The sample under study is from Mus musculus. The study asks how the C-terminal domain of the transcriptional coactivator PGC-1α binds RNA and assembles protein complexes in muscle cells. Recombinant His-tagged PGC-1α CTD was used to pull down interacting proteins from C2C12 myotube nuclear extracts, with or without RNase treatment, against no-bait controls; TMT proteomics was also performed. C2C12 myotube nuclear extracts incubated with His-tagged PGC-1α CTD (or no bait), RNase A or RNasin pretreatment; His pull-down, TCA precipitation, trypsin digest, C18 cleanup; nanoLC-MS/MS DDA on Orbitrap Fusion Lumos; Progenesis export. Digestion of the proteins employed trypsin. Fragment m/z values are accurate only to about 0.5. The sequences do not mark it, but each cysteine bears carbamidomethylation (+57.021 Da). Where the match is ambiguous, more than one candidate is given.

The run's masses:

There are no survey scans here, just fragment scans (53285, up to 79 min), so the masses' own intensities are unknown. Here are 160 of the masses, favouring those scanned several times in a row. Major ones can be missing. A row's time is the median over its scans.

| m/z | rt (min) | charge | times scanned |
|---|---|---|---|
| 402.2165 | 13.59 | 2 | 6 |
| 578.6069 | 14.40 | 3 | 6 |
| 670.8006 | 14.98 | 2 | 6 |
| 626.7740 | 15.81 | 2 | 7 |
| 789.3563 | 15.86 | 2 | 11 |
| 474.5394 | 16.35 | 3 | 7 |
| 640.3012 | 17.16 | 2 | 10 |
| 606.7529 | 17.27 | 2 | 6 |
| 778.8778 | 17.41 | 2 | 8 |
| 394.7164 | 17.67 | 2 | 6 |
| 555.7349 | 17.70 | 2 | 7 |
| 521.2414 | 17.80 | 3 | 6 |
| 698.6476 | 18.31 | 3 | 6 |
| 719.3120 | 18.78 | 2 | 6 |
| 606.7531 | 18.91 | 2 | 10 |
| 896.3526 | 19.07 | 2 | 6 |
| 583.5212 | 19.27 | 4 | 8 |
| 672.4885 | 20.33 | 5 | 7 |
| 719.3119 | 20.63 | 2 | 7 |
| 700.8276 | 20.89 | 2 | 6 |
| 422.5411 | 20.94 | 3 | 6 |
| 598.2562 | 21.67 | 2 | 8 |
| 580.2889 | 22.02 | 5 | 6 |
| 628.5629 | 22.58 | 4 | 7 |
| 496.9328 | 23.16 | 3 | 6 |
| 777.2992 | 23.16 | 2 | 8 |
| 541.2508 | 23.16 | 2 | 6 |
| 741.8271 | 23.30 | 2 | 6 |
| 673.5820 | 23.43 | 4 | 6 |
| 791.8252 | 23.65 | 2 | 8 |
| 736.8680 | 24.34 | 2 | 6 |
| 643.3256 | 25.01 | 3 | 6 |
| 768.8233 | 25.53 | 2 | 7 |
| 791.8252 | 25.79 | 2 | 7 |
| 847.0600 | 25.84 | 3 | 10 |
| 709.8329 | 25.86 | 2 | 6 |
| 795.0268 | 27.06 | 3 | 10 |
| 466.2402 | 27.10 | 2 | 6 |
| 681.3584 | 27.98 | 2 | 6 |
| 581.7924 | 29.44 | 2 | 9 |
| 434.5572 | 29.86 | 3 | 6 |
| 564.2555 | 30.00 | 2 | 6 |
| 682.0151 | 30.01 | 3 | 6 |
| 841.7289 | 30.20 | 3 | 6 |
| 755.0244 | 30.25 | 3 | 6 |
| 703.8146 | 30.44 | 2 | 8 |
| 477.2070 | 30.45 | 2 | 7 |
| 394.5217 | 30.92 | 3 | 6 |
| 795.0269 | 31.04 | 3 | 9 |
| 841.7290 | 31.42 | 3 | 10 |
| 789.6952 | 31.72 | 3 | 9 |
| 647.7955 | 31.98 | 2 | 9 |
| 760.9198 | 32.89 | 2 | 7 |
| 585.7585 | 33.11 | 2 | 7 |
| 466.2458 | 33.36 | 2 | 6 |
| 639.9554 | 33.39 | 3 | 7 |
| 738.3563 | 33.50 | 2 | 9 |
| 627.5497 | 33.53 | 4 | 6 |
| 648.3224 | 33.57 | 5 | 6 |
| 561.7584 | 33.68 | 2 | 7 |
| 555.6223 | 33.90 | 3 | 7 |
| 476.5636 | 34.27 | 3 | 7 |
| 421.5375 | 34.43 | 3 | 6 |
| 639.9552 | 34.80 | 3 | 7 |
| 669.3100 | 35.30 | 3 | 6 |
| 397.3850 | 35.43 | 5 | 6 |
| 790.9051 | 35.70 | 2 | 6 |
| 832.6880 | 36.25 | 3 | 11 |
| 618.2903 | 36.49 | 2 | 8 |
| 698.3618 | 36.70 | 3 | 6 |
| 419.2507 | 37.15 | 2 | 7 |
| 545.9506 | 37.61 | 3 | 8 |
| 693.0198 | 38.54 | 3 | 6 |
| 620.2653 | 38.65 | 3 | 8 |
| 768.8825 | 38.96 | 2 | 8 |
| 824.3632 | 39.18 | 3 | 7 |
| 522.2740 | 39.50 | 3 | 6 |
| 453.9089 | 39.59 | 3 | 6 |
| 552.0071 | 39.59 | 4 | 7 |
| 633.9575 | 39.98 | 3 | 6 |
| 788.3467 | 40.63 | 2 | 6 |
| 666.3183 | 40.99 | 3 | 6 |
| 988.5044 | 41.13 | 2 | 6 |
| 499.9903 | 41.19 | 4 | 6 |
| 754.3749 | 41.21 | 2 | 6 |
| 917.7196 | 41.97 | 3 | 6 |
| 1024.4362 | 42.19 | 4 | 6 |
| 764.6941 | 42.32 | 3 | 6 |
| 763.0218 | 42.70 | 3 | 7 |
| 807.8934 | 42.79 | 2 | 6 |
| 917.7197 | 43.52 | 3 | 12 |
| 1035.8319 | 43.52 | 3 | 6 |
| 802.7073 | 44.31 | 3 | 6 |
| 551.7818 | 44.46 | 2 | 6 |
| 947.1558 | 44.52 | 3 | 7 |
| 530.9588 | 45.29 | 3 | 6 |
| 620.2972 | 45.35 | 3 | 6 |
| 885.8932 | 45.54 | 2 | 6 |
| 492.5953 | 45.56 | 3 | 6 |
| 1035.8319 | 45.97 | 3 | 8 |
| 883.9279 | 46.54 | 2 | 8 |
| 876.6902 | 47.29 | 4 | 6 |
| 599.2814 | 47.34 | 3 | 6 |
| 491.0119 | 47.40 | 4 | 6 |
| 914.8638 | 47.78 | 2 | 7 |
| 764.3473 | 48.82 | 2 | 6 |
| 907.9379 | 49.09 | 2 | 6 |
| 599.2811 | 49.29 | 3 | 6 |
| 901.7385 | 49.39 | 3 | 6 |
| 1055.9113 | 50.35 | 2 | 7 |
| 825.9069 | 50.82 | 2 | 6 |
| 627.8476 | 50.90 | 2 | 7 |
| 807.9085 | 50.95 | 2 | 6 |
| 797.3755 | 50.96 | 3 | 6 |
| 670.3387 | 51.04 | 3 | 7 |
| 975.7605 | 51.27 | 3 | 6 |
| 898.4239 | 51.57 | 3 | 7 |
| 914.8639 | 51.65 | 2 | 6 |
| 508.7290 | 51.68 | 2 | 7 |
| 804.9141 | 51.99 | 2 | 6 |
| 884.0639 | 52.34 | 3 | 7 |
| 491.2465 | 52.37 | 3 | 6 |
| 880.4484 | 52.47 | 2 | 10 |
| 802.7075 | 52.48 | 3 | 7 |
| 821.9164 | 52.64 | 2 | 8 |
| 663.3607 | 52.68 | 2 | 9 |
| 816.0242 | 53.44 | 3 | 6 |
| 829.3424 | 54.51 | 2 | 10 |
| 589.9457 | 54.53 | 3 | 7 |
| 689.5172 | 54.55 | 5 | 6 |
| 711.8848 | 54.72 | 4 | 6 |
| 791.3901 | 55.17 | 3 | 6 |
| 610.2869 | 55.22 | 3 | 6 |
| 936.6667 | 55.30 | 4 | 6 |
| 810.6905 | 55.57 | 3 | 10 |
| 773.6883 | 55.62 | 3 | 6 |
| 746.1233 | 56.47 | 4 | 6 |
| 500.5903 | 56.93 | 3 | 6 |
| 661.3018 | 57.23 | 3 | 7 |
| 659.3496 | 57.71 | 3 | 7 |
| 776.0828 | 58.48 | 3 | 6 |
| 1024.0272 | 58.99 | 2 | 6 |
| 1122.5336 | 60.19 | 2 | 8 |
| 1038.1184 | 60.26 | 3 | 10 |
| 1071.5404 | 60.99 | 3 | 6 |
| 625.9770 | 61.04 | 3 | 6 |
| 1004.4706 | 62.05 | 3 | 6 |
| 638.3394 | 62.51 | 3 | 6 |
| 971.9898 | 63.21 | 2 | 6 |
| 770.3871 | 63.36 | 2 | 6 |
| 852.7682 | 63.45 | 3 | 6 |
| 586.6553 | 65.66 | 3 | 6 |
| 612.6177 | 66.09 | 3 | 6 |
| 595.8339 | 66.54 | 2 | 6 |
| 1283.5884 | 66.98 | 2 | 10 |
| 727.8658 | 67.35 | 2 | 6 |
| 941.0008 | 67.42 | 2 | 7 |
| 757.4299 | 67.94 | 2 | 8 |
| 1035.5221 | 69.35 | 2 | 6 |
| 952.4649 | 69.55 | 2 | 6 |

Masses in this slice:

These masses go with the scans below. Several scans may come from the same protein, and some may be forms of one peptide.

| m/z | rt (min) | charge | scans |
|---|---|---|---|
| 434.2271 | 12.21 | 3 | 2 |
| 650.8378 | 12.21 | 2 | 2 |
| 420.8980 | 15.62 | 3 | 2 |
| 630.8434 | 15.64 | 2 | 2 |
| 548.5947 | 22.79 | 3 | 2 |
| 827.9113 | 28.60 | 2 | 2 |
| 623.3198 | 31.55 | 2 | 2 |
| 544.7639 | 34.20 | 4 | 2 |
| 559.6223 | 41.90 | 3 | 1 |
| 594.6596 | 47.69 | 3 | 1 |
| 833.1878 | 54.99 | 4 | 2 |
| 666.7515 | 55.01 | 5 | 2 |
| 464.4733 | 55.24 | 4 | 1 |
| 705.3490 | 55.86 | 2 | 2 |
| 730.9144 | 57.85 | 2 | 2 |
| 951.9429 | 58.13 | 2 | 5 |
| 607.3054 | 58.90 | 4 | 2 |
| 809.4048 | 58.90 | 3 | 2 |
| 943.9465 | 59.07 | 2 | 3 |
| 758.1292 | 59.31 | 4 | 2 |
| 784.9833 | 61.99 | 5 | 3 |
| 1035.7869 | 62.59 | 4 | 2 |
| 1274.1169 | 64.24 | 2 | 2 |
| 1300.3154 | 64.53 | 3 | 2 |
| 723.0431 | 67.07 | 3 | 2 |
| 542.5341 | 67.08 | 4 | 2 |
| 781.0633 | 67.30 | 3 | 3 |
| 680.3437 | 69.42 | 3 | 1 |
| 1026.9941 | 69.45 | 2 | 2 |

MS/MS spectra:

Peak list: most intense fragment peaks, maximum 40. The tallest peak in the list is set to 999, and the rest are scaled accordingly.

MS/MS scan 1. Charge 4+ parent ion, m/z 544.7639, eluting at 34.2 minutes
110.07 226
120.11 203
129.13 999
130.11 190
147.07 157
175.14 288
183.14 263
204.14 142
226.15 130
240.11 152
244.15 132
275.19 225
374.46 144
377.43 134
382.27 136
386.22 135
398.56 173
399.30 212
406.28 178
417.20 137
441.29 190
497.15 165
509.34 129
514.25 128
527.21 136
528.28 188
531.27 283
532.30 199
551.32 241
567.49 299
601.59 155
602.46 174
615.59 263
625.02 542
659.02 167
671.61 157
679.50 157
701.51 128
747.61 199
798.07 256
Interpretation: NEKPLTSDDHCSLKFEAGK (prob. 99%)
Protein: Myomesin-1 (Myom1, Q62234)
Ion assignments:
129.13: y1-H2O
798.07: y14^2+
551.32: y5
110.07: H immonium
275.19: y3
120.11: F immonium
747.61: y13^2+
679.50: y6
147.07: y1
204.14: y2
244.15: b2

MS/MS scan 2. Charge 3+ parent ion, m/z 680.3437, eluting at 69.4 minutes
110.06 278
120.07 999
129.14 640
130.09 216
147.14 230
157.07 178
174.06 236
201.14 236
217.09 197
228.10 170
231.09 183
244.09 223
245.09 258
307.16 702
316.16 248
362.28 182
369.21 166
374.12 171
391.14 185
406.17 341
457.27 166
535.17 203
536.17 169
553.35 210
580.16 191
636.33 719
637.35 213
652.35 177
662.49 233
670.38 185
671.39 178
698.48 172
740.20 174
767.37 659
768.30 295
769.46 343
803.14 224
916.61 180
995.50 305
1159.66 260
Interpretation: LKLVDEAFQDLMTEVCK (prob. 99%)
Protein: Myomesin-1 (Myom1, Q62234)
Ion assignments:
120.07: F immonium
636.33: y5
307.16: y2
767.37: y6
129.14: y1-H2O
769.46: b7
406.17: y3
995.50: y8
768.30: y6 isotope
1159.66: b10
662.49: y11-H2O^2+
147.14: y1
637.35: y5 isotope
553.35: y9-H2O^2+
535.17: y4
580.16: b10^2+
916.61: b8
698.48: b6

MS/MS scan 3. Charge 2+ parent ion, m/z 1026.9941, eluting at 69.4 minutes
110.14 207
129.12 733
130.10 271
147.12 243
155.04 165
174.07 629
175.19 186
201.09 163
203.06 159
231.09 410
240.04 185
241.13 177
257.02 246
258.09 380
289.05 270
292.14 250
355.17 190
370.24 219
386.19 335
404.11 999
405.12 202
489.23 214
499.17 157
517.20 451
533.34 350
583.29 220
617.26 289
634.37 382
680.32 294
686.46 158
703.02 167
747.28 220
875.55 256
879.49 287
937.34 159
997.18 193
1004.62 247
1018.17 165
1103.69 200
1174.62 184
Interpretation: [Acetyl]-MDDIYKAAVEQLTEEQK (prob. 99%)
Protein: Troponin C, slow skeletal and cardiac muscles (Tnnc1, P19123)
Ion assignments:
404.11: b3 or y3
129.12: y1-H2O
174.07: b1
517.20: b4
634.37: y5
258.09: y2-NH3
533.34: y4
386.19: b3-H2O or y3-H2O
680.32: b5
617.26: y5-NH3
879.49: b7
289.05: b2
875.55: y7
1004.62: y8
147.12: y1
747.28: y6
489.23: a4
1103.69: y9
1174.62: y10
1018.17: parent-H2O^2+
499.17: b4-H2O

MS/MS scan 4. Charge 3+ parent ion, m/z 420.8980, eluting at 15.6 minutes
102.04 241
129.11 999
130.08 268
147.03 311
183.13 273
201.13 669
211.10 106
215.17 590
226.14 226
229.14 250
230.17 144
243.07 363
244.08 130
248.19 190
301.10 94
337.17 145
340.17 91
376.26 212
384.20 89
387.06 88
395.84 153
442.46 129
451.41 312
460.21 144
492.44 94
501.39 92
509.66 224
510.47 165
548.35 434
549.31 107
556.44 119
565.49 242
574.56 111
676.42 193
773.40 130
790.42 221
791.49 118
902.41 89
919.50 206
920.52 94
Interpretation: LEVENKGDKTK (prob. 99%)
Protein: Myomesin-1 (Myom1, Q62234)
Ion assignments:
129.11: y1-H2O
215.17: a2
548.35: y5
243.07: b2
451.41: y8-H2O^2+
147.03: y1
565.49: y10-H2O^2+
226.14: y6^3+ or b2-NH3
509.66: y9^2+
790.42: y7
376.26: y3
919.50: y8
676.42: y6
248.19: y2
395.84: y7^2+
460.21: y8^2+
773.40: y7-NH3
791.49: y7 isotope
574.56: y10^2+
549.31: y5 isotope
920.52: y8 isotope

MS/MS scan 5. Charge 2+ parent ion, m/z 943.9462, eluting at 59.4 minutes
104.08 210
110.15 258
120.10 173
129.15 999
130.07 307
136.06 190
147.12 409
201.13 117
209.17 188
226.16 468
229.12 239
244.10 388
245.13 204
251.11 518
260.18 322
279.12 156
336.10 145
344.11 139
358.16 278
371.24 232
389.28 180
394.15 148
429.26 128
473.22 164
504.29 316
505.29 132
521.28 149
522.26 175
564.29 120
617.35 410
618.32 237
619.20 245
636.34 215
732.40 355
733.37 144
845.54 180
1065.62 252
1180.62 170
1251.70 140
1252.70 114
Interpretation: MFDKNADGYIDLDELK (prob. 99%)
Protein: Troponin C, slow skeletal and cardiac muscles (Tnnc1, P19123)
Ion assignments:
129.15: y1-H2O
251.11: a2
617.35: y5
147.12: y1
732.40: y6
260.18: y2
504.29: y4
1065.62: y9
619.20: b5-NH3
371.24: y3-H2O
636.34: b5
136.06: Y immonium
389.28: y3
845.54: y7
522.26: b4
120.10: F immonium
1180.62: y10
279.12: b2
394.15: b3
733.37: y6 isotope
1251.70: y11
1252.70: y11 isotope

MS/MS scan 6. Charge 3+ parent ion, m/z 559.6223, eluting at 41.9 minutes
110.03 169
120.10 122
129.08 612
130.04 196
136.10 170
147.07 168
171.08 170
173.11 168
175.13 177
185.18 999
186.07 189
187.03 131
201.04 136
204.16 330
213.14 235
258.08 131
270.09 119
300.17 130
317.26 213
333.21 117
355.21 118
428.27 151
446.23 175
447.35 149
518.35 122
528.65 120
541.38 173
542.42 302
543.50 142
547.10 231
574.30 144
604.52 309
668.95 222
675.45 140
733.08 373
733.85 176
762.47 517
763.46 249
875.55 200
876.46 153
Interpretation: VLGAEDGCISTKELGK (prob. 99%)
Protein: Troponin C, slow skeletal and cardiac muscles (Tnnc1, P19123)
Ion assignments:
185.18: a2
129.08: y1-H2O
762.47: y7
733.08: y14^2+
204.16: y2
604.52: y11^2+
763.46: y7 isotope
213.14: b2
547.10: y10^2+
668.95: y12^2+
317.26: y3
875.55: y8
446.23: y4
147.07: y1
428.27: y4-H2O
574.30: y5
675.45: y6
300.17: y3-NH3
518.35: y9^2+
270.09: b3

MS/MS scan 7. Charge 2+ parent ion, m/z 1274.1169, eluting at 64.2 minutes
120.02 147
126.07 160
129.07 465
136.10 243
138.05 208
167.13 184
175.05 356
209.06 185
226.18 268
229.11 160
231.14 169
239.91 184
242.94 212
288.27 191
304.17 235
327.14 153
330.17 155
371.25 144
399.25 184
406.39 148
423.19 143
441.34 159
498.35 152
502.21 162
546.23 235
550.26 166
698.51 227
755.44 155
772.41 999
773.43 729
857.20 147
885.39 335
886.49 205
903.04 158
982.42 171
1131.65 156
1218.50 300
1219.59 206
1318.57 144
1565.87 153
Interpretation: NKYGSETSDFTVSVFIPEEELR (prob. 99%)
Protein: Myomesin-1 (Myom1, Q62234)
Ion assignments:
772.41: y6
175.05: y1
885.39: y7
1218.50: y10
226.18: b2-NH3
136.10: Y immonium
546.23: y4
242.94: b2
1219.59: y10 isotope
886.49: y7 isotope
288.27: y2
399.25: y3-H2O
982.42: b9
550.26: b5
1131.65: y9
755.44: y6-NH3
1565.87: y13
406.39: b3
120.02: F immonium

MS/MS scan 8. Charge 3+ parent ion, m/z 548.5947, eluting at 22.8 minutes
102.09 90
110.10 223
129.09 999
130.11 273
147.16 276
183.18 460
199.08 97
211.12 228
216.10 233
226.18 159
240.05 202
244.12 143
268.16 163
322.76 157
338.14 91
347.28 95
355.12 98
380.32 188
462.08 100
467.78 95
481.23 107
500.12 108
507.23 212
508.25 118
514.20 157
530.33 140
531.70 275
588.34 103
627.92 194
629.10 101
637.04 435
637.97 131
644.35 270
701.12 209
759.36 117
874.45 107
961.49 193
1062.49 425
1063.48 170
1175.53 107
Against scan 1, this peptide measures about 532.26 Da lighter. Recurring here: that scan's b2 and y1. Moved by the same mass, divided by the ion's charge: that scan's y13^2+ to 481.23 (y8^2+ here), y14^2+ to 531.70 (y9^2+ here).
Interpretation: NEKPLTSDDHCSLK (prob. 99%)
Protein: Myomesin-1 (Myom1, Q62234)
Ion assignments:
129.09: y1-H2O
637.04: y11^2+
1062.49: y9
147.16: y1
531.70: y9^2+
644.35: y5
216.10: a2
110.10: H immonium
507.23: y4
701.12: y12^2+
627.92: y11-H2O^2+
961.49: y8
380.32: y6^2+ or b10^3+
1063.48: y9 isotope
226.18: b2-H2O or b4-H2O^2+
322.76: y5^2+
244.12: b2
759.36: y6
1175.53: y10
874.45: y7
481.23: y8^2+
588.34: y10^2+
355.12: y9^3+ or b3-NH3
347.28: y3
467.78: y12^3+

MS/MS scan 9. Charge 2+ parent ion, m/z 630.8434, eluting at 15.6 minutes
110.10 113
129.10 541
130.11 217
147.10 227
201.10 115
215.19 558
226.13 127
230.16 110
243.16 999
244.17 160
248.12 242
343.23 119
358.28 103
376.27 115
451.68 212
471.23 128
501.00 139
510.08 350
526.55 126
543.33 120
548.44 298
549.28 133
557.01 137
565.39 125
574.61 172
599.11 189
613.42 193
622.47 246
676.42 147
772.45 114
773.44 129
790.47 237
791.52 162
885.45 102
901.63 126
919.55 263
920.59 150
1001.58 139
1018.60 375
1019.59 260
Same neutral mass as scan 4, in a different charge state and at about the same time. Recurring here: scan 4's y2, y3, y5, y6, y7, y8, y9^2+ and y10^2+.
Interpretation: LEVENKGDKTK (prob. 99%)
Protein: Myomesin-1 (Myom1, Q62234)
Ion assignments:
243.16: b2
215.19: a2
129.10: y1-H2O
1018.60: y9
510.08: y9^2+
548.44: y5
919.55: y8
1019.59: y9 isotope
248.12: y2
790.47: y7
147.10: y1
574.61: y10^2+
920.59: y8 isotope
676.42: y6
1001.58: y9-NH3
549.28: y5 isotope
773.44: y7-NH3
471.23: b4
376.27: y3
772.45: y7-H2O
230.16: y2-H2O
358.28: y3-H2O
885.45: b8

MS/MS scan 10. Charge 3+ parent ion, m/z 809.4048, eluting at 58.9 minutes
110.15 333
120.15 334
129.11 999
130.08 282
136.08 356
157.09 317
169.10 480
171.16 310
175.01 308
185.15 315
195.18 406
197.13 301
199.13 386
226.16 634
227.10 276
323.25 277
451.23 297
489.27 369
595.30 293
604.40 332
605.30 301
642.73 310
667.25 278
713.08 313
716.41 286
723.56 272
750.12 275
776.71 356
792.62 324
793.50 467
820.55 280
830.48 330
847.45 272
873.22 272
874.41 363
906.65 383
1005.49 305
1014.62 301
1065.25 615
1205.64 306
Interpretation: TPVTGYFVDLKEASAKDDQWR (prob. 99%)
Protein: Myomesin-1 (Myom1, Q62234)
Ion assignments:
1065.25: y18^2+
199.13: b2
489.27: y3
136.08: Y immonium
120.15: F immonium
604.40: y4
157.09: y1-H2O
171.16: a2
175.01: y1
1205.64: y10
1005.49: y8
1014.62: y17^2+
847.45: y6

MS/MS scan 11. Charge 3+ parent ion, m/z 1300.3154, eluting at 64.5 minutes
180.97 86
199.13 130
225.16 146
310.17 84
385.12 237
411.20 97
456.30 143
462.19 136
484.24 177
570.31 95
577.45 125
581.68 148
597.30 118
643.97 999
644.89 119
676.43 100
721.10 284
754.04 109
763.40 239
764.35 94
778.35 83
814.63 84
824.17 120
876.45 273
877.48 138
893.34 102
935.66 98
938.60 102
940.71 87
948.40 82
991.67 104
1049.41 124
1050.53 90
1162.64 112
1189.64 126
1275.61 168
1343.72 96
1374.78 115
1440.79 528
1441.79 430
Interpretation: SHPSAPWTGQIIVTEEEPTEGVIPGPPTDLSVTEATR (prob. 90%)
Protein: Myomesin-1 (Myom1, Q62234)
Ion assignments:
643.97: y12^2+
1440.79: y14
1441.79: y14 isotope
721.10: y14^2+
876.45: y8
763.40: y7 or b7
1275.61: b12
225.16: b2
877.48: y8 isotope
462.19: b5-H2O
1189.64: y11
577.45: y5
1049.41: b10
1374.78: b13
1162.64: b11
991.67: y9
676.43: y6
1343.72: y13
1050.53: b10 isotope

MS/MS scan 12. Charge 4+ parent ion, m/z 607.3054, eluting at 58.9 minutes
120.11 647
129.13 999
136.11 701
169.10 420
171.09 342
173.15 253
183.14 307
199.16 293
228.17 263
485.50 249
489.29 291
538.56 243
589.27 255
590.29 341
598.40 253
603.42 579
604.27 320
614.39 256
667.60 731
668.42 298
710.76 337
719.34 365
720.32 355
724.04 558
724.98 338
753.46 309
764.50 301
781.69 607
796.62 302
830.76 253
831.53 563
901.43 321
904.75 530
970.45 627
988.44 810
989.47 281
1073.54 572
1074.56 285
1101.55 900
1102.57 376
Interpretation: TPVTGYFVDLKEASAKDDQWR (prob. 99%)
Protein: Myomesin-1 (Myom1, Q62234)
Ion assignments:
667.60: y11^2+
136.11: Y immonium
120.11: F immonium
781.69: y13^2+
603.42: y10^2+ or y15^3+
724.04: y12^2+
904.75: y15^2+
719.34: y5
171.09: a2
199.16: b2
489.29: y3
830.76: y14^2+

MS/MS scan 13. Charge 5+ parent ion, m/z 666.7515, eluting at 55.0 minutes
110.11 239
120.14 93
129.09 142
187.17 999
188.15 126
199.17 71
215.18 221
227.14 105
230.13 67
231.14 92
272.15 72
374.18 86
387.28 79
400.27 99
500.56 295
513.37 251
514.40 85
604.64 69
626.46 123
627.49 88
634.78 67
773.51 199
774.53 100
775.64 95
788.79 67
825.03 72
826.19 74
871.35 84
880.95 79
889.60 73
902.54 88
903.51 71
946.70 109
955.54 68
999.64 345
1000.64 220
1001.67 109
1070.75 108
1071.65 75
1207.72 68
Interpretation: TLEETQTYHGKLNEDHLLHAPEFIIKPR (prob. 90%)
Protein: Myomesin-1 (Myom1, Q62234)
Ion assignments:
187.17: a2
999.64: y8
500.56: y8^2+
513.37: y4
110.11: H immonium
215.18: b2
1000.64: y8 isotope
773.51: y6
626.46: y5
1070.75: y9
774.53: y6 isotope
400.27: y3
120.14: F immonium
902.54: y7
514.40: y4 isotope
387.28: y6^2+
1071.65: y9 isotope
272.15: y2
604.64: y10^2+
1207.72: y10
788.79: y20^3+

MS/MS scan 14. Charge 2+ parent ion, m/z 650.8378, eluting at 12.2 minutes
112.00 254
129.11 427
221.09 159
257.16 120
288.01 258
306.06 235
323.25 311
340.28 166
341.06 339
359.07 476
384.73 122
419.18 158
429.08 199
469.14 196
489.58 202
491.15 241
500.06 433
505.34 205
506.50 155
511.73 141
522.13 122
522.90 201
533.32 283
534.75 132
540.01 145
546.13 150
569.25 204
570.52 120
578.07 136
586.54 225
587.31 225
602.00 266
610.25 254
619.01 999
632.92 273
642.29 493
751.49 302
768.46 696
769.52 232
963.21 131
Interpretation: KGAM[Oxidation]EPPKGNQK (prob. 90%)
Protein: Myomesin-1 (Myom1, Q62234)
Ion assignments:
768.46: y7
642.29: parent-H2O^2+
129.11: y1-H2O
533.32: b5
769.52: y7 isotope
505.34: a5
522.90: y9^2+
578.07: b11^2+ or y11-H2O^2+
384.73: y7^2+
257.16: b3

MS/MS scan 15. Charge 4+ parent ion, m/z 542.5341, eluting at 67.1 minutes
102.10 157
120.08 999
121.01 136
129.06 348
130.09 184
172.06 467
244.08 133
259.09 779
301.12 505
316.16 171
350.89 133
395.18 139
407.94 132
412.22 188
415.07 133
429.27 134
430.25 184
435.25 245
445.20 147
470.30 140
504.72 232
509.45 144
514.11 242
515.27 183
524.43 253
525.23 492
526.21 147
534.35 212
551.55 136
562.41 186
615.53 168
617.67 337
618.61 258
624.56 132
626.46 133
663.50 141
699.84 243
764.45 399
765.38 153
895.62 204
Relative to scan 2, this peptide measures about 128.10 Da heavier. Moved by the same mass: scan 2's y2 to 435.25 (y3 here), y3 to 534.35 (y4 here), y4 to 663.50 (y5 here), y5 to 764.45 (y6 here), y6 to 895.62 (y7 here).
Interpretation: LKLVDEAFQDLMTEVCKK (prob. 99%)
Protein: Myomesin-1 (Myom1, Q62234)
Ion assignments:
120.08: F immonium
764.45: y6
129.06: y1-H2O
435.25: y3
699.84: y11^2+
534.35: y4
895.62: y7
562.41: y9^2+
765.38: y6 isotope
663.50: y5
626.46: y10^2+

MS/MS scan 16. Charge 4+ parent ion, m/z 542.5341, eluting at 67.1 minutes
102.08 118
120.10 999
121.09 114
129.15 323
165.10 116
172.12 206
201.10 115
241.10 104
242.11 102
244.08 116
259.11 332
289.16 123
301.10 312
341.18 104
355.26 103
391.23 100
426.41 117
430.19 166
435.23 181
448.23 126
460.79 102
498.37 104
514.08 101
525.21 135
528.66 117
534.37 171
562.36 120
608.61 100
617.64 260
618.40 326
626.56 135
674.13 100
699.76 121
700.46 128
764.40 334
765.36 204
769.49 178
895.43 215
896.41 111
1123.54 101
The same precursor as scan 15 and at about the same time. The peaks in common include scan 15's y3, y4, y6, y7, y9^2+, y10^2+ and y11^2+.
Interpretation: LKLVDEAFQDLMTEVCKK (prob. 99%)
Protein: Myomesin-1 (Myom1, Q62234)
Ion assignments:
120.10: F immonium
764.40: y6
129.15: y1-H2O
895.43: y7
765.36: y6 isotope
435.23: y3
769.49: b7
534.37: y4
626.56: y10^2+
448.23: y7^2+
699.76: y11^2+
562.36: y9^2+
896.41: y7 isotope
355.26: b3
1123.54: y9

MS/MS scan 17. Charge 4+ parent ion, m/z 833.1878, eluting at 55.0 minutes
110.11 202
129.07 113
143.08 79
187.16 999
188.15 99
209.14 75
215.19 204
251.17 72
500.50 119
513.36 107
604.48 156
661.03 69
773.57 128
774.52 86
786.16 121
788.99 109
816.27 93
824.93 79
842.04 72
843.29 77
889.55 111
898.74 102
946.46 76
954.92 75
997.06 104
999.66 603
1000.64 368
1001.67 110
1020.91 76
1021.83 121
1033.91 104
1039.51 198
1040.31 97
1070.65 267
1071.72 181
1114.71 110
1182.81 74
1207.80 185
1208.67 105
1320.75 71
The same neutral mass as scan 13, in a different charge state and at about the same time. The peaks in common include that scan's y4, y6, y8, y8^2+, y9, y10, y10^2+ and y20^3+.
Interpretation: TLEETQTYHGKLNEDHLLHAPEFIIKPR (prob. 90%)
Protein: Myomesin-1 (Myom1, Q62234)
Ion assignments:
187.16: a2
999.66: y8
1000.64: y8 isotope
1070.65: y9
215.19: b2
110.11: H immonium
1039.51: y26^3+
1207.80: y10
1071.72: y9 isotope
604.48: y10^2+
773.57: y6
786.16: y13^2+
1021.83: y17^2+
500.50: y8^2+
788.99: y20^3+
513.36: y4
1208.67: y10 isotope
1182.81: y20^2+
1320.75: y11
661.03: y11^2+

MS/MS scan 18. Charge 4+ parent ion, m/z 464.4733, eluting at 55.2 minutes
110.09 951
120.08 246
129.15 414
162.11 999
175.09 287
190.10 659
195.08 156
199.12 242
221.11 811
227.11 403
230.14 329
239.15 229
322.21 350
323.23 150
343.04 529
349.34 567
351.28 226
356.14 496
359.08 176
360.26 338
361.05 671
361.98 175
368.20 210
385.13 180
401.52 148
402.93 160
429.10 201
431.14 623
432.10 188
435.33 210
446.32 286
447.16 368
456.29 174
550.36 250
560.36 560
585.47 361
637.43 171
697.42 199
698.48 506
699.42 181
Interpretation: DDSKGKSEEELSDLFR (prob. 90%)
Protein: Troponin C, slow skeletal and cardiac muscles (Tnnc1, P19123)
Ion assignments:
322.21: y2
175.09: y1
446.32: b4
550.36: y4
120.08: F immonium
435.33: y3
429.10: b4-NH3
637.43: y5

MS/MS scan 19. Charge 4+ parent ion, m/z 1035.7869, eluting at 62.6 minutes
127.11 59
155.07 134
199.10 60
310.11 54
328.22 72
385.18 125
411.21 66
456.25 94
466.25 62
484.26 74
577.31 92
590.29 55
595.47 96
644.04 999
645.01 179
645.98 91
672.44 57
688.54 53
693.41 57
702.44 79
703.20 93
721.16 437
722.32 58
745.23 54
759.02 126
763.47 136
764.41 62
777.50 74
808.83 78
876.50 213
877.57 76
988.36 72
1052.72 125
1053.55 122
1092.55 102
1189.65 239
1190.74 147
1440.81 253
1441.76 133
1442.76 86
Compared with scan 11, this peptide measures about 241.19 Da heavier. Recurring here: scan 11's y5, y8, y11, y12^2+, y14 and y14^2+. Moved by the same mass: scan 11's b2 to 466.25 (b4 here).
Interpretation: LKSHPSAPWTGQIIVTEEEPTEGVIPGPPTDLSVTEATR (prob. 90%)
Protein: Myomesin-1 (Myom1, Q62234)
Ion assignments:
644.04: y12^2+
721.16: y14^2+
1440.81: y14
1189.65: y11
876.50: y8
1190.74: y11 isotope
763.47: y7
1441.76: y14 isotope
759.02: b14^2+
1052.72: b19^2+
1092.55: y10
595.47: y11^2+
577.31: y5
702.44: b13^2+
877.57: y8 isotope
777.50: y15^2+
764.41: y7 isotope
466.25: b4
672.44: y13^2+

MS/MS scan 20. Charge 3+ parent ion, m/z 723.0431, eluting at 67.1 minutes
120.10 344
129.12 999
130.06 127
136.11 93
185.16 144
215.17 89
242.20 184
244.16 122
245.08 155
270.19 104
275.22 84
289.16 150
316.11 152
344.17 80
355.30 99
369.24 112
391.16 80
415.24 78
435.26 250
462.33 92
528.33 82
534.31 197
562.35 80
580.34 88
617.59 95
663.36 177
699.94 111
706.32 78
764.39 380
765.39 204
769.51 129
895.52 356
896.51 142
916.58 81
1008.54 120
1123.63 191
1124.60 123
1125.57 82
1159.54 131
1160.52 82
Same neutral mass as scan 15, at another charge and at about the same time. Recurring here: that scan's y3, y4, y5, y6, y7, y9^2+ and y11^2+.
Interpretation: LKLVDEAFQDLMTEVCKK (prob. 99%)
Protein: Myomesin-1 (Myom1, Q62234)
Ion assignments:
129.12: y1-H2O
764.39: y6
895.52: y7
120.10: F immonium
435.26: y3
765.39: y6 isotope
534.31: y4
1123.63: y9
242.20: b2
663.36: y5
896.51: y7 isotope
1159.54: b10
769.51: b7
1124.60: y9 isotope
1008.54: y8
699.94: y11^2+
355.30: b3
580.34: b10^2+
275.22: y2
1160.52: b10 isotope
916.58: b8
562.35: y9^2+

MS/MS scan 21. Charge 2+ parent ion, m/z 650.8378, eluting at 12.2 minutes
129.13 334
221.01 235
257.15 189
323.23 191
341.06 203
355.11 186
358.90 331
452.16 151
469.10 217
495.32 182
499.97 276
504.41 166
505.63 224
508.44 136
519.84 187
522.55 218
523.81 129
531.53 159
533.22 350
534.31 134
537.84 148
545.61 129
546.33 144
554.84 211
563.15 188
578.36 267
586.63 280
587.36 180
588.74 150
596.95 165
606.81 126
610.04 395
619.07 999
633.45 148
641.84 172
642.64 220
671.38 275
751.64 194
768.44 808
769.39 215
Same precursor as scan 14 and at about the same time. Recurring here: that scan's b3, b5 and y7.
Interpretation: KGAM[Oxidation]EPPKGNQK (prob. 90%)
Protein: Myomesin-1 (Myom1, Q62234)
Ion assignments:
768.44: y7
533.22: b5
129.13: y1-H2O
671.38: y6
769.39: y7 isotope
257.15: b3
641.84: parent-H2O^2+
534.31: b5 isotope

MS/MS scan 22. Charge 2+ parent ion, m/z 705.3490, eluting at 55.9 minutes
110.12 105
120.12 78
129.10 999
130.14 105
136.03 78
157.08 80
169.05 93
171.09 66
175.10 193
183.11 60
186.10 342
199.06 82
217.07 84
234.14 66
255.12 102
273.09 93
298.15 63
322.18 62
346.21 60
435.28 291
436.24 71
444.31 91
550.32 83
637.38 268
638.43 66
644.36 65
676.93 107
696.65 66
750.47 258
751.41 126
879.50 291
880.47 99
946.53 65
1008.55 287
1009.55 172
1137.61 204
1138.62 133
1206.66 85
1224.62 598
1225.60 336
Against scan 18, this peptide measures about 445.18 Da lighter. The peaks in common include that scan's y1, y2, y3, y4 and y5.
Interpretation: GKSEEELSDLFR (prob. 99%)
Protein: Troponin C, slow skeletal and cardiac muscles (Tnnc1, P19123)
Ion assignments:
1224.62: y10
186.10: b2
1225.60: y10 isotope
435.28: y3
879.50: y7
1008.55: y8
637.38: y5
750.47: y6
1137.61: y9
175.10: y1
1009.55: y8 isotope
1138.62: y9 isotope
751.41: y6 isotope
676.93: y11^2+
255.12: b3-H2O
880.47: y7 isotope
169.05: b2-NH3
273.09: b3
1206.66: y10-H2O
550.32: y4
157.08: y1-H2O
120.12: F immonium
436.24: y3 isotope
638.43: y5 isotope
322.18: y2

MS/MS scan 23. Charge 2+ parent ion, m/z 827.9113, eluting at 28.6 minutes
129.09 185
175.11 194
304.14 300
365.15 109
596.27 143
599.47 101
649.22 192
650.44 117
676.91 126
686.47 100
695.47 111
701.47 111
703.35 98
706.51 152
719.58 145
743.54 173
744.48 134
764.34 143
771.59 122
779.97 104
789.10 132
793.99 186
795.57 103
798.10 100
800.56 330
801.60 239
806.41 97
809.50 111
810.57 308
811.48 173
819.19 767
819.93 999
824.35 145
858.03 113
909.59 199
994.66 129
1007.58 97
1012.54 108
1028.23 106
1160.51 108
Interpretation: QVHISGIRDSEEER (prob. 90%)
Protein: Myomesin-1 (Myom1, Q62234)
Ion assignments:
819.19: parent-H2O^2+
304.14: y2
175.11: y1
649.22: y5
764.34: y6
365.15: b3
1160.51: y10-NH3

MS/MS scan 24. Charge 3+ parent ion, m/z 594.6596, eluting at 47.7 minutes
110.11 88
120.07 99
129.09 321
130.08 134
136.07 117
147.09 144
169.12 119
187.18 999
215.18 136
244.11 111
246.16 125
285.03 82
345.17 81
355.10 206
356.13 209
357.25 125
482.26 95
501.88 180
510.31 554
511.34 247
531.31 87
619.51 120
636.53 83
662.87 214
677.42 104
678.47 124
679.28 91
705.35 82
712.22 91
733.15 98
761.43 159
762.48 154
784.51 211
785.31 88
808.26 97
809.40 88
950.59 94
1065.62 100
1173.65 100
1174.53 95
Interpretation: TISGVSTADSGKYGLVVK (prob. 99%)
Protein: Myomesin-1 (Myom1, Q62234)
Ion assignments:
187.18: a2
129.09: y1-H2O
662.87: b14^2+ or y13^2+
784.51: y16^2+
356.13: y10^3+
147.09: y1
215.18: b2
246.16: y2
678.47: y6
619.51: y12^2+
136.07: Y immonium
1065.62: y10
950.59: y9
712.22: y14^2+
345.17: y3

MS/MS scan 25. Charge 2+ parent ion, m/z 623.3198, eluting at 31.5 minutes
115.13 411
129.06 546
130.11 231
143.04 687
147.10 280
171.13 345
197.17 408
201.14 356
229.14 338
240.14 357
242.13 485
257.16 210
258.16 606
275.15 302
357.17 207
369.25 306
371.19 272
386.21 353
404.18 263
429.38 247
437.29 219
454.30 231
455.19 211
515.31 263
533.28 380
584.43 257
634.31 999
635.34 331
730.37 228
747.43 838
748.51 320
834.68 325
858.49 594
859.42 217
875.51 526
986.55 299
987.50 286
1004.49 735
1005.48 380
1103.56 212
Compared with scan 3, the neutral mass is about 807.35 Da lighter. Recurring here: that scan's y1, y4, y5, y6, y7, y8 and y9.
Interpretation: AAVEQLTEEQK (prob. 99%)
Protein: Troponin C, slow skeletal and cardiac muscles (Tnnc1, P19123)
Ion assignments:
634.31: y5
747.43: y6
1004.49: y8
143.04: b2
129.06: y1-H2O
875.51: y7
242.13: b3
115.13: a2
1005.48: y8 isotope
533.28: y4
635.34: y5 isotope
748.51: y6 isotope
275.15: y2
986.55: y8-H2O
147.10: y1
371.19: b4
515.31: y4-H2O
404.18: y3
584.43: a6
429.38: y7-H2O^2+
730.37: y6-NH3
1103.56: y9
257.16: y2-H2O

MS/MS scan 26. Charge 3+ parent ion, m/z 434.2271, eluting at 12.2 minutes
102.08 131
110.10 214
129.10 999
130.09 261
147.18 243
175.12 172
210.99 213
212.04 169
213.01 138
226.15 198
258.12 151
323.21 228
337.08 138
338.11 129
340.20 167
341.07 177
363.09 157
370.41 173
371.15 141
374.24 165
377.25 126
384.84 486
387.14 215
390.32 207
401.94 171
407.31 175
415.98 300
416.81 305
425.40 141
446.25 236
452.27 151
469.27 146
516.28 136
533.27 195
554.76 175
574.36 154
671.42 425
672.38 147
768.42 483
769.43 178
Same neutral mass as scan 14, in a different charge state and at about the same time. The peaks in common include that scan's b5, y7 and y7^2+.
Interpretation: KGAM[Oxidation]EPPKGNQK (prob. 99%)
Protein: Myomesin-1 (Myom1, Q62234)
Ion assignments:
129.10: y1-H2O or b3^2+
384.84: y7^2+
768.42: y7
671.42: y6
147.18: y1
446.25: y4
533.27: b5
769.43: y7 isotope
574.36: y5
672.38: y6 isotope
516.28: b5-NH3

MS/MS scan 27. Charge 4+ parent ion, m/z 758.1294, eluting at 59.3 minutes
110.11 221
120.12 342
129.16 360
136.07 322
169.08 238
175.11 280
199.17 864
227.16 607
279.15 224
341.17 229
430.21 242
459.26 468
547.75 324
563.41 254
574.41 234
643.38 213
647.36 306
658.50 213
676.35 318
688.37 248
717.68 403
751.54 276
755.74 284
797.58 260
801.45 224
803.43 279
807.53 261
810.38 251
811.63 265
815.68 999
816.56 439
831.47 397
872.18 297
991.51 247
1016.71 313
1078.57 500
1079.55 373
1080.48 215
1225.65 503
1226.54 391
Interpretation: LLNPALAHSVSVASCGNIFSCGAEDGKVR (prob. 90%)
Protein: WD repeat-containing protein 53 (Wdr53, Q9DB94)
Ion assignments:
199.17: a2
227.16: b2
1225.65: y11
1078.57: y10
459.26: y4
831.47: y8
1226.54: y11 isotope
1079.55: y10 isotope
120.12: F immonium
1016.71: b10
755.74: y14^2+
175.11: y1
803.43: y23^3+
991.51: y9
574.41: y5
341.17: b3
110.11: H immonium
643.38: y18^3+

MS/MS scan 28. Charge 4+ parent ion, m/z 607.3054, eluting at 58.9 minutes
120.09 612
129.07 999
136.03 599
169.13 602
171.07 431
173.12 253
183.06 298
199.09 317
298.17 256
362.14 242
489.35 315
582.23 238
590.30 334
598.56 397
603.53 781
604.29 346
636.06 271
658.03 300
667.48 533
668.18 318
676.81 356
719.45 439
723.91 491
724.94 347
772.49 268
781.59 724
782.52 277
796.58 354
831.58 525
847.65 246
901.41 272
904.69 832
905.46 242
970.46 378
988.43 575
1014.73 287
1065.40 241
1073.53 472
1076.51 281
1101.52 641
The same precursor as scan 12 and at about the same time. The peaks in common include scan 12's b2, y3, y5, y11^2+, y12^2+, y13^2+ and y15^2+.
Interpretation: TPVTGYFVDLKEASAKDDQWR (prob. 99%)
Protein: Myomesin-1 (Myom1, Q62234)
Ion assignments:
904.69: y15^2+
603.53: y10^2+ or y15^3+
781.59: y13^2+
120.09: F immonium
136.03: Y immonium
667.48: y11^2+
723.91: y12^2+
719.45: y5
171.07: a2
676.81: y17^3+
199.09: b2
489.35: y3
658.03: y16^3+
1014.73: y17^2+
1076.51: y9
901.41: y7-NH3
772.49: y13-H2O^2+
298.17: b3
847.65: y6 or b8-H2O
1065.40: y18^2+

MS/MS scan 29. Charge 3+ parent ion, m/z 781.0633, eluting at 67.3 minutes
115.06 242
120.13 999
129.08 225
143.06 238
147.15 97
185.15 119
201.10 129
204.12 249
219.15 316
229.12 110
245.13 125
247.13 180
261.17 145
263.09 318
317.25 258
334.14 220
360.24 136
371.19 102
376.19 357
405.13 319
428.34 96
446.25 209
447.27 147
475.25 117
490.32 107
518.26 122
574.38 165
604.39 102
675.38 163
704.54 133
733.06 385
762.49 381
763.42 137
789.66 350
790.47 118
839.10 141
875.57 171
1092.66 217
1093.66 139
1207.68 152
Compared with scan 6, the neutral mass is about 664.32 Da heavier. Recurring here: scan 6's y3, y4, y5, y6, y7, y8, y11^2+ and y14^2+.
Interpretation: AAFDIFVLGAEDGCISTKELGK (prob. 99%)
Protein: Troponin C, slow skeletal and cardiac muscles (Tnnc1, P19123)
Ion assignments:
120.13: F immonium
733.06: y14^2+
762.49: y7
789.66: y15^2+
405.13: b4
317.25: y3
204.12: y2
115.06: a2
143.06: b2
129.08: y1-H2O
1092.66: y10
446.25: y4
875.57: y8
574.38: y5
675.38: y6
1207.68: y11
839.10: y16^2+
1093.66: y10 isotope
763.42: y7 isotope
704.54: y13^2+
518.26: b5
490.32: a5
604.39: y11^2+
147.15: y1
428.34: y4-H2O

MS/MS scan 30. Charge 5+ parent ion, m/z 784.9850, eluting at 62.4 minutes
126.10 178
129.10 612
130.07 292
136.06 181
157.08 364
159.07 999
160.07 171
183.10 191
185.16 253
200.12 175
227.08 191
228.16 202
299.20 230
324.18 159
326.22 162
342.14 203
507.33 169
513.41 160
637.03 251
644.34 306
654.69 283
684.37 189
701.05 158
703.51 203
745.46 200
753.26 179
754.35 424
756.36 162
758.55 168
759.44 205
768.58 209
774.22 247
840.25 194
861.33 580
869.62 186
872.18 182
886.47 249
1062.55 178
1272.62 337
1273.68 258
Compared with scan 8, this peptide measures about 2277.13 Da heavier. Recurring here: scan 8's y4, y5, y9, y11^2+ and y12^2+.
Interpretation: ALNLTCNVWGDPPPEVSWLKNEKPLTSDDHCSLK (prob. 90%)
Protein: Myomesin-1 (Myom1, Q62234)
Ion assignments:
159.07: W immonium
129.10: y1-H2O
157.08: a2
1272.62: y11
644.34: y5
1273.68: y11 isotope
185.16: b2
637.03: y11^2+
886.47: b8
299.20: b3
768.58: b14^2+
759.44: y6 or a7
753.26: y19^3+
1062.55: y9
507.33: y4
513.41: b5
701.05: y12^2+

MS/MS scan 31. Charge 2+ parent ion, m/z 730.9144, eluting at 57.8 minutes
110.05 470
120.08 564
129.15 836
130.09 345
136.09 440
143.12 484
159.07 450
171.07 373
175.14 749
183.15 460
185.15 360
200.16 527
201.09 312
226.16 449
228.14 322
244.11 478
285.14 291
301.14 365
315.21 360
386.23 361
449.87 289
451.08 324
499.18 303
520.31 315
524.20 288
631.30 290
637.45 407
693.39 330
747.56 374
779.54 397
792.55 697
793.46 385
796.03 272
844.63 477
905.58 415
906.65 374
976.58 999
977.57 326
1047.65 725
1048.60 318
Interpretation: GLNEAAIVNKYLR (prob. 99%)
Protein: Myomesin-1 (Myom1, Q62234)
Ion assignments:
976.58: y8
175.14: y1
1047.65: y9
792.55: y6
143.12: a2
136.09: Y immonium
905.58: y7
793.46: y6 isotope
171.07: b2
386.23: a4
693.39: y5
977.57: y8 isotope
1048.60: y9 isotope
285.14: b3
524.20: y9^2+

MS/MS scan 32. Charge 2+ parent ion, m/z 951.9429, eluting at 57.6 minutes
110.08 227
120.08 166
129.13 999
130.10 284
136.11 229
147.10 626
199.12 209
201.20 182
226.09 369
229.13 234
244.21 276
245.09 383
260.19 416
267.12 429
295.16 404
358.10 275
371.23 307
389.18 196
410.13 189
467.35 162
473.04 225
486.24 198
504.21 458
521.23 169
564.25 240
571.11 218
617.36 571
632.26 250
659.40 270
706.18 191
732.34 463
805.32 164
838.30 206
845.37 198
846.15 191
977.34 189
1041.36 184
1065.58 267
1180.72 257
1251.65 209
Against scan 5, this peptide measures about 15.99 Da heavier. The peaks in common include scan 5's y3, y4, y5, y6, y7, y9, y10 and y11. Moved by the same mass: scan 5's b2 to 295.16, b3 to 410.13.
Interpretation: M[Oxidation]FDKNADGYIDLDELK (prob. 99%)
Protein: Troponin C, slow skeletal and cardiac muscles (Tnnc1, P19123)
Ion assignments:
129.13: y1-H2O
147.10: y1
617.36: y5
732.34: y6
504.21: y4
267.12: a2
260.19: y2
295.16: b2
371.23: y3-H2O
1065.58: y9
1180.72: y10
136.11: Y immonium
1251.65: y11
838.30: b7
845.37: y7
486.24: y4-H2O
389.18: y3
706.18: b6-NH3
410.13: b3
1041.36: b9-NH3
521.23: b4-NH3

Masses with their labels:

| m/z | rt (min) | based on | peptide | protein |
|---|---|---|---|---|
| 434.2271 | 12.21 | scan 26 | KGAM[Oxidation]EPPKGNQK | Myom1 |
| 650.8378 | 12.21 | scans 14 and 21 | KGAM[Oxidation]EPPKGNQK | Myom1 |
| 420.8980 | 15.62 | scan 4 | LEVENKGDKTK | Myom1 |
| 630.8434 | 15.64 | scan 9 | LEVENKGDKTK | Myom1 |
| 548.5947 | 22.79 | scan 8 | NEKPLTSDDHCSLK | Myom1 |
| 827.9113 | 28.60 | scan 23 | QVHISGIRDSEEER | Myom1 |
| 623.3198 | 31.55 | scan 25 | AAVEQLTEEQK | Tnnc1 |
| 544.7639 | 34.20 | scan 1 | NEKPLTSDDHCSLKFEAGK | Myom1 |
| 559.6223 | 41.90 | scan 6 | VLGAEDGCISTKELGK | Tnnc1 |
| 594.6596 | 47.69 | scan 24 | TISGVSTADSGKYGLVVK | Myom1 |
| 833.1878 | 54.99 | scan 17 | TLEETQTYHGKLNEDHLLHAPEFIIKPR | Myom1 |
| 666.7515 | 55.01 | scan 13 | TLEETQTYHGKLNEDHLLHAPEFIIKPR | Myom1 |
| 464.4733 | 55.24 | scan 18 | DDSKGKSEEELSDLFR | Tnnc1 |
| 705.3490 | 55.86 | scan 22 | GKSEEELSDLFR | Tnnc1 |
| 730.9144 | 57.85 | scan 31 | GLNEAAIVNKYLR | Myom1 |
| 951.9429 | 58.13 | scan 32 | M[Oxidation]FDKNADGYIDLDELK | Tnnc1 |
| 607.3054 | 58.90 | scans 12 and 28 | TPVTGYFVDLKEASAKDDQWR | Myom1 |
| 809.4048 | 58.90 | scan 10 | TPVTGYFVDLKEASAKDDQWR | Myom1 |
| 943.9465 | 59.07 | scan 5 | MFDKNADGYIDLDELK | Tnnc1 |
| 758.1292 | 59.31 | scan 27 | LLNPALAHSVSVASCGNIFSCGAEDGKVR | Wdr53 |
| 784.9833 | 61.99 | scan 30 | ALNLTCNVWGDPPPEVSWLKNEKPLTSDDHCSLK | Myom1 |
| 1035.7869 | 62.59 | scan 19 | LKSHPSAPWTGQIIVTEEEPTEGVIPGPPTDLSVTEATR | Myom1 |
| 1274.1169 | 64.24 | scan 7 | NKYGSETSDFTVSVFIPEEELR | Myom1 |
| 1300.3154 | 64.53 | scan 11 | SHPSAPWTGQIIVTEEEPTEGVIPGPPTDLSVTEATR | Myom1 |
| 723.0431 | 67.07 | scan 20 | LKLVDEAFQDLMTEVCKK | Myom1 |
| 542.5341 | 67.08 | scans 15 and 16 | LKLVDEAFQDLMTEVCKK | Myom1 |
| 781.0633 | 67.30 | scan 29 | AAFDIFVLGAEDGCISTKELGK | Tnnc1 |
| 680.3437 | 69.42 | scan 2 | LKLVDEAFQDLMTEVCK | Myom1 |
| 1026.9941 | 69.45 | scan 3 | [Acetyl]-MDDIYKAAVEQLTEEQK | Tnnc1 |

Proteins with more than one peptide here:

- Scans 1, 2, 4, 7, 8, 9, 10, 11, 12, 13, 14, 15, 16, 17, 19, 20, 21, 23, 24, 26, 28, 30 and 31: 15 peptides of Myomesin-1 (Myom1, Q62234). These scans cover residues 156-169, 238-265, 593-631, 1050-1083, 1166-1176, 1423-1440, 1571-1609 and 1614-1665 of its 1667 residues.
- Scans 3, 5, 6, 18, 22, 25, 29 and 32: 7 peptides of Troponin C, slow skeletal and cardiac muscles (Tnnc1, P19123). These scans cover residues 1-17, 22-43 and 87-118 of its 161 residues.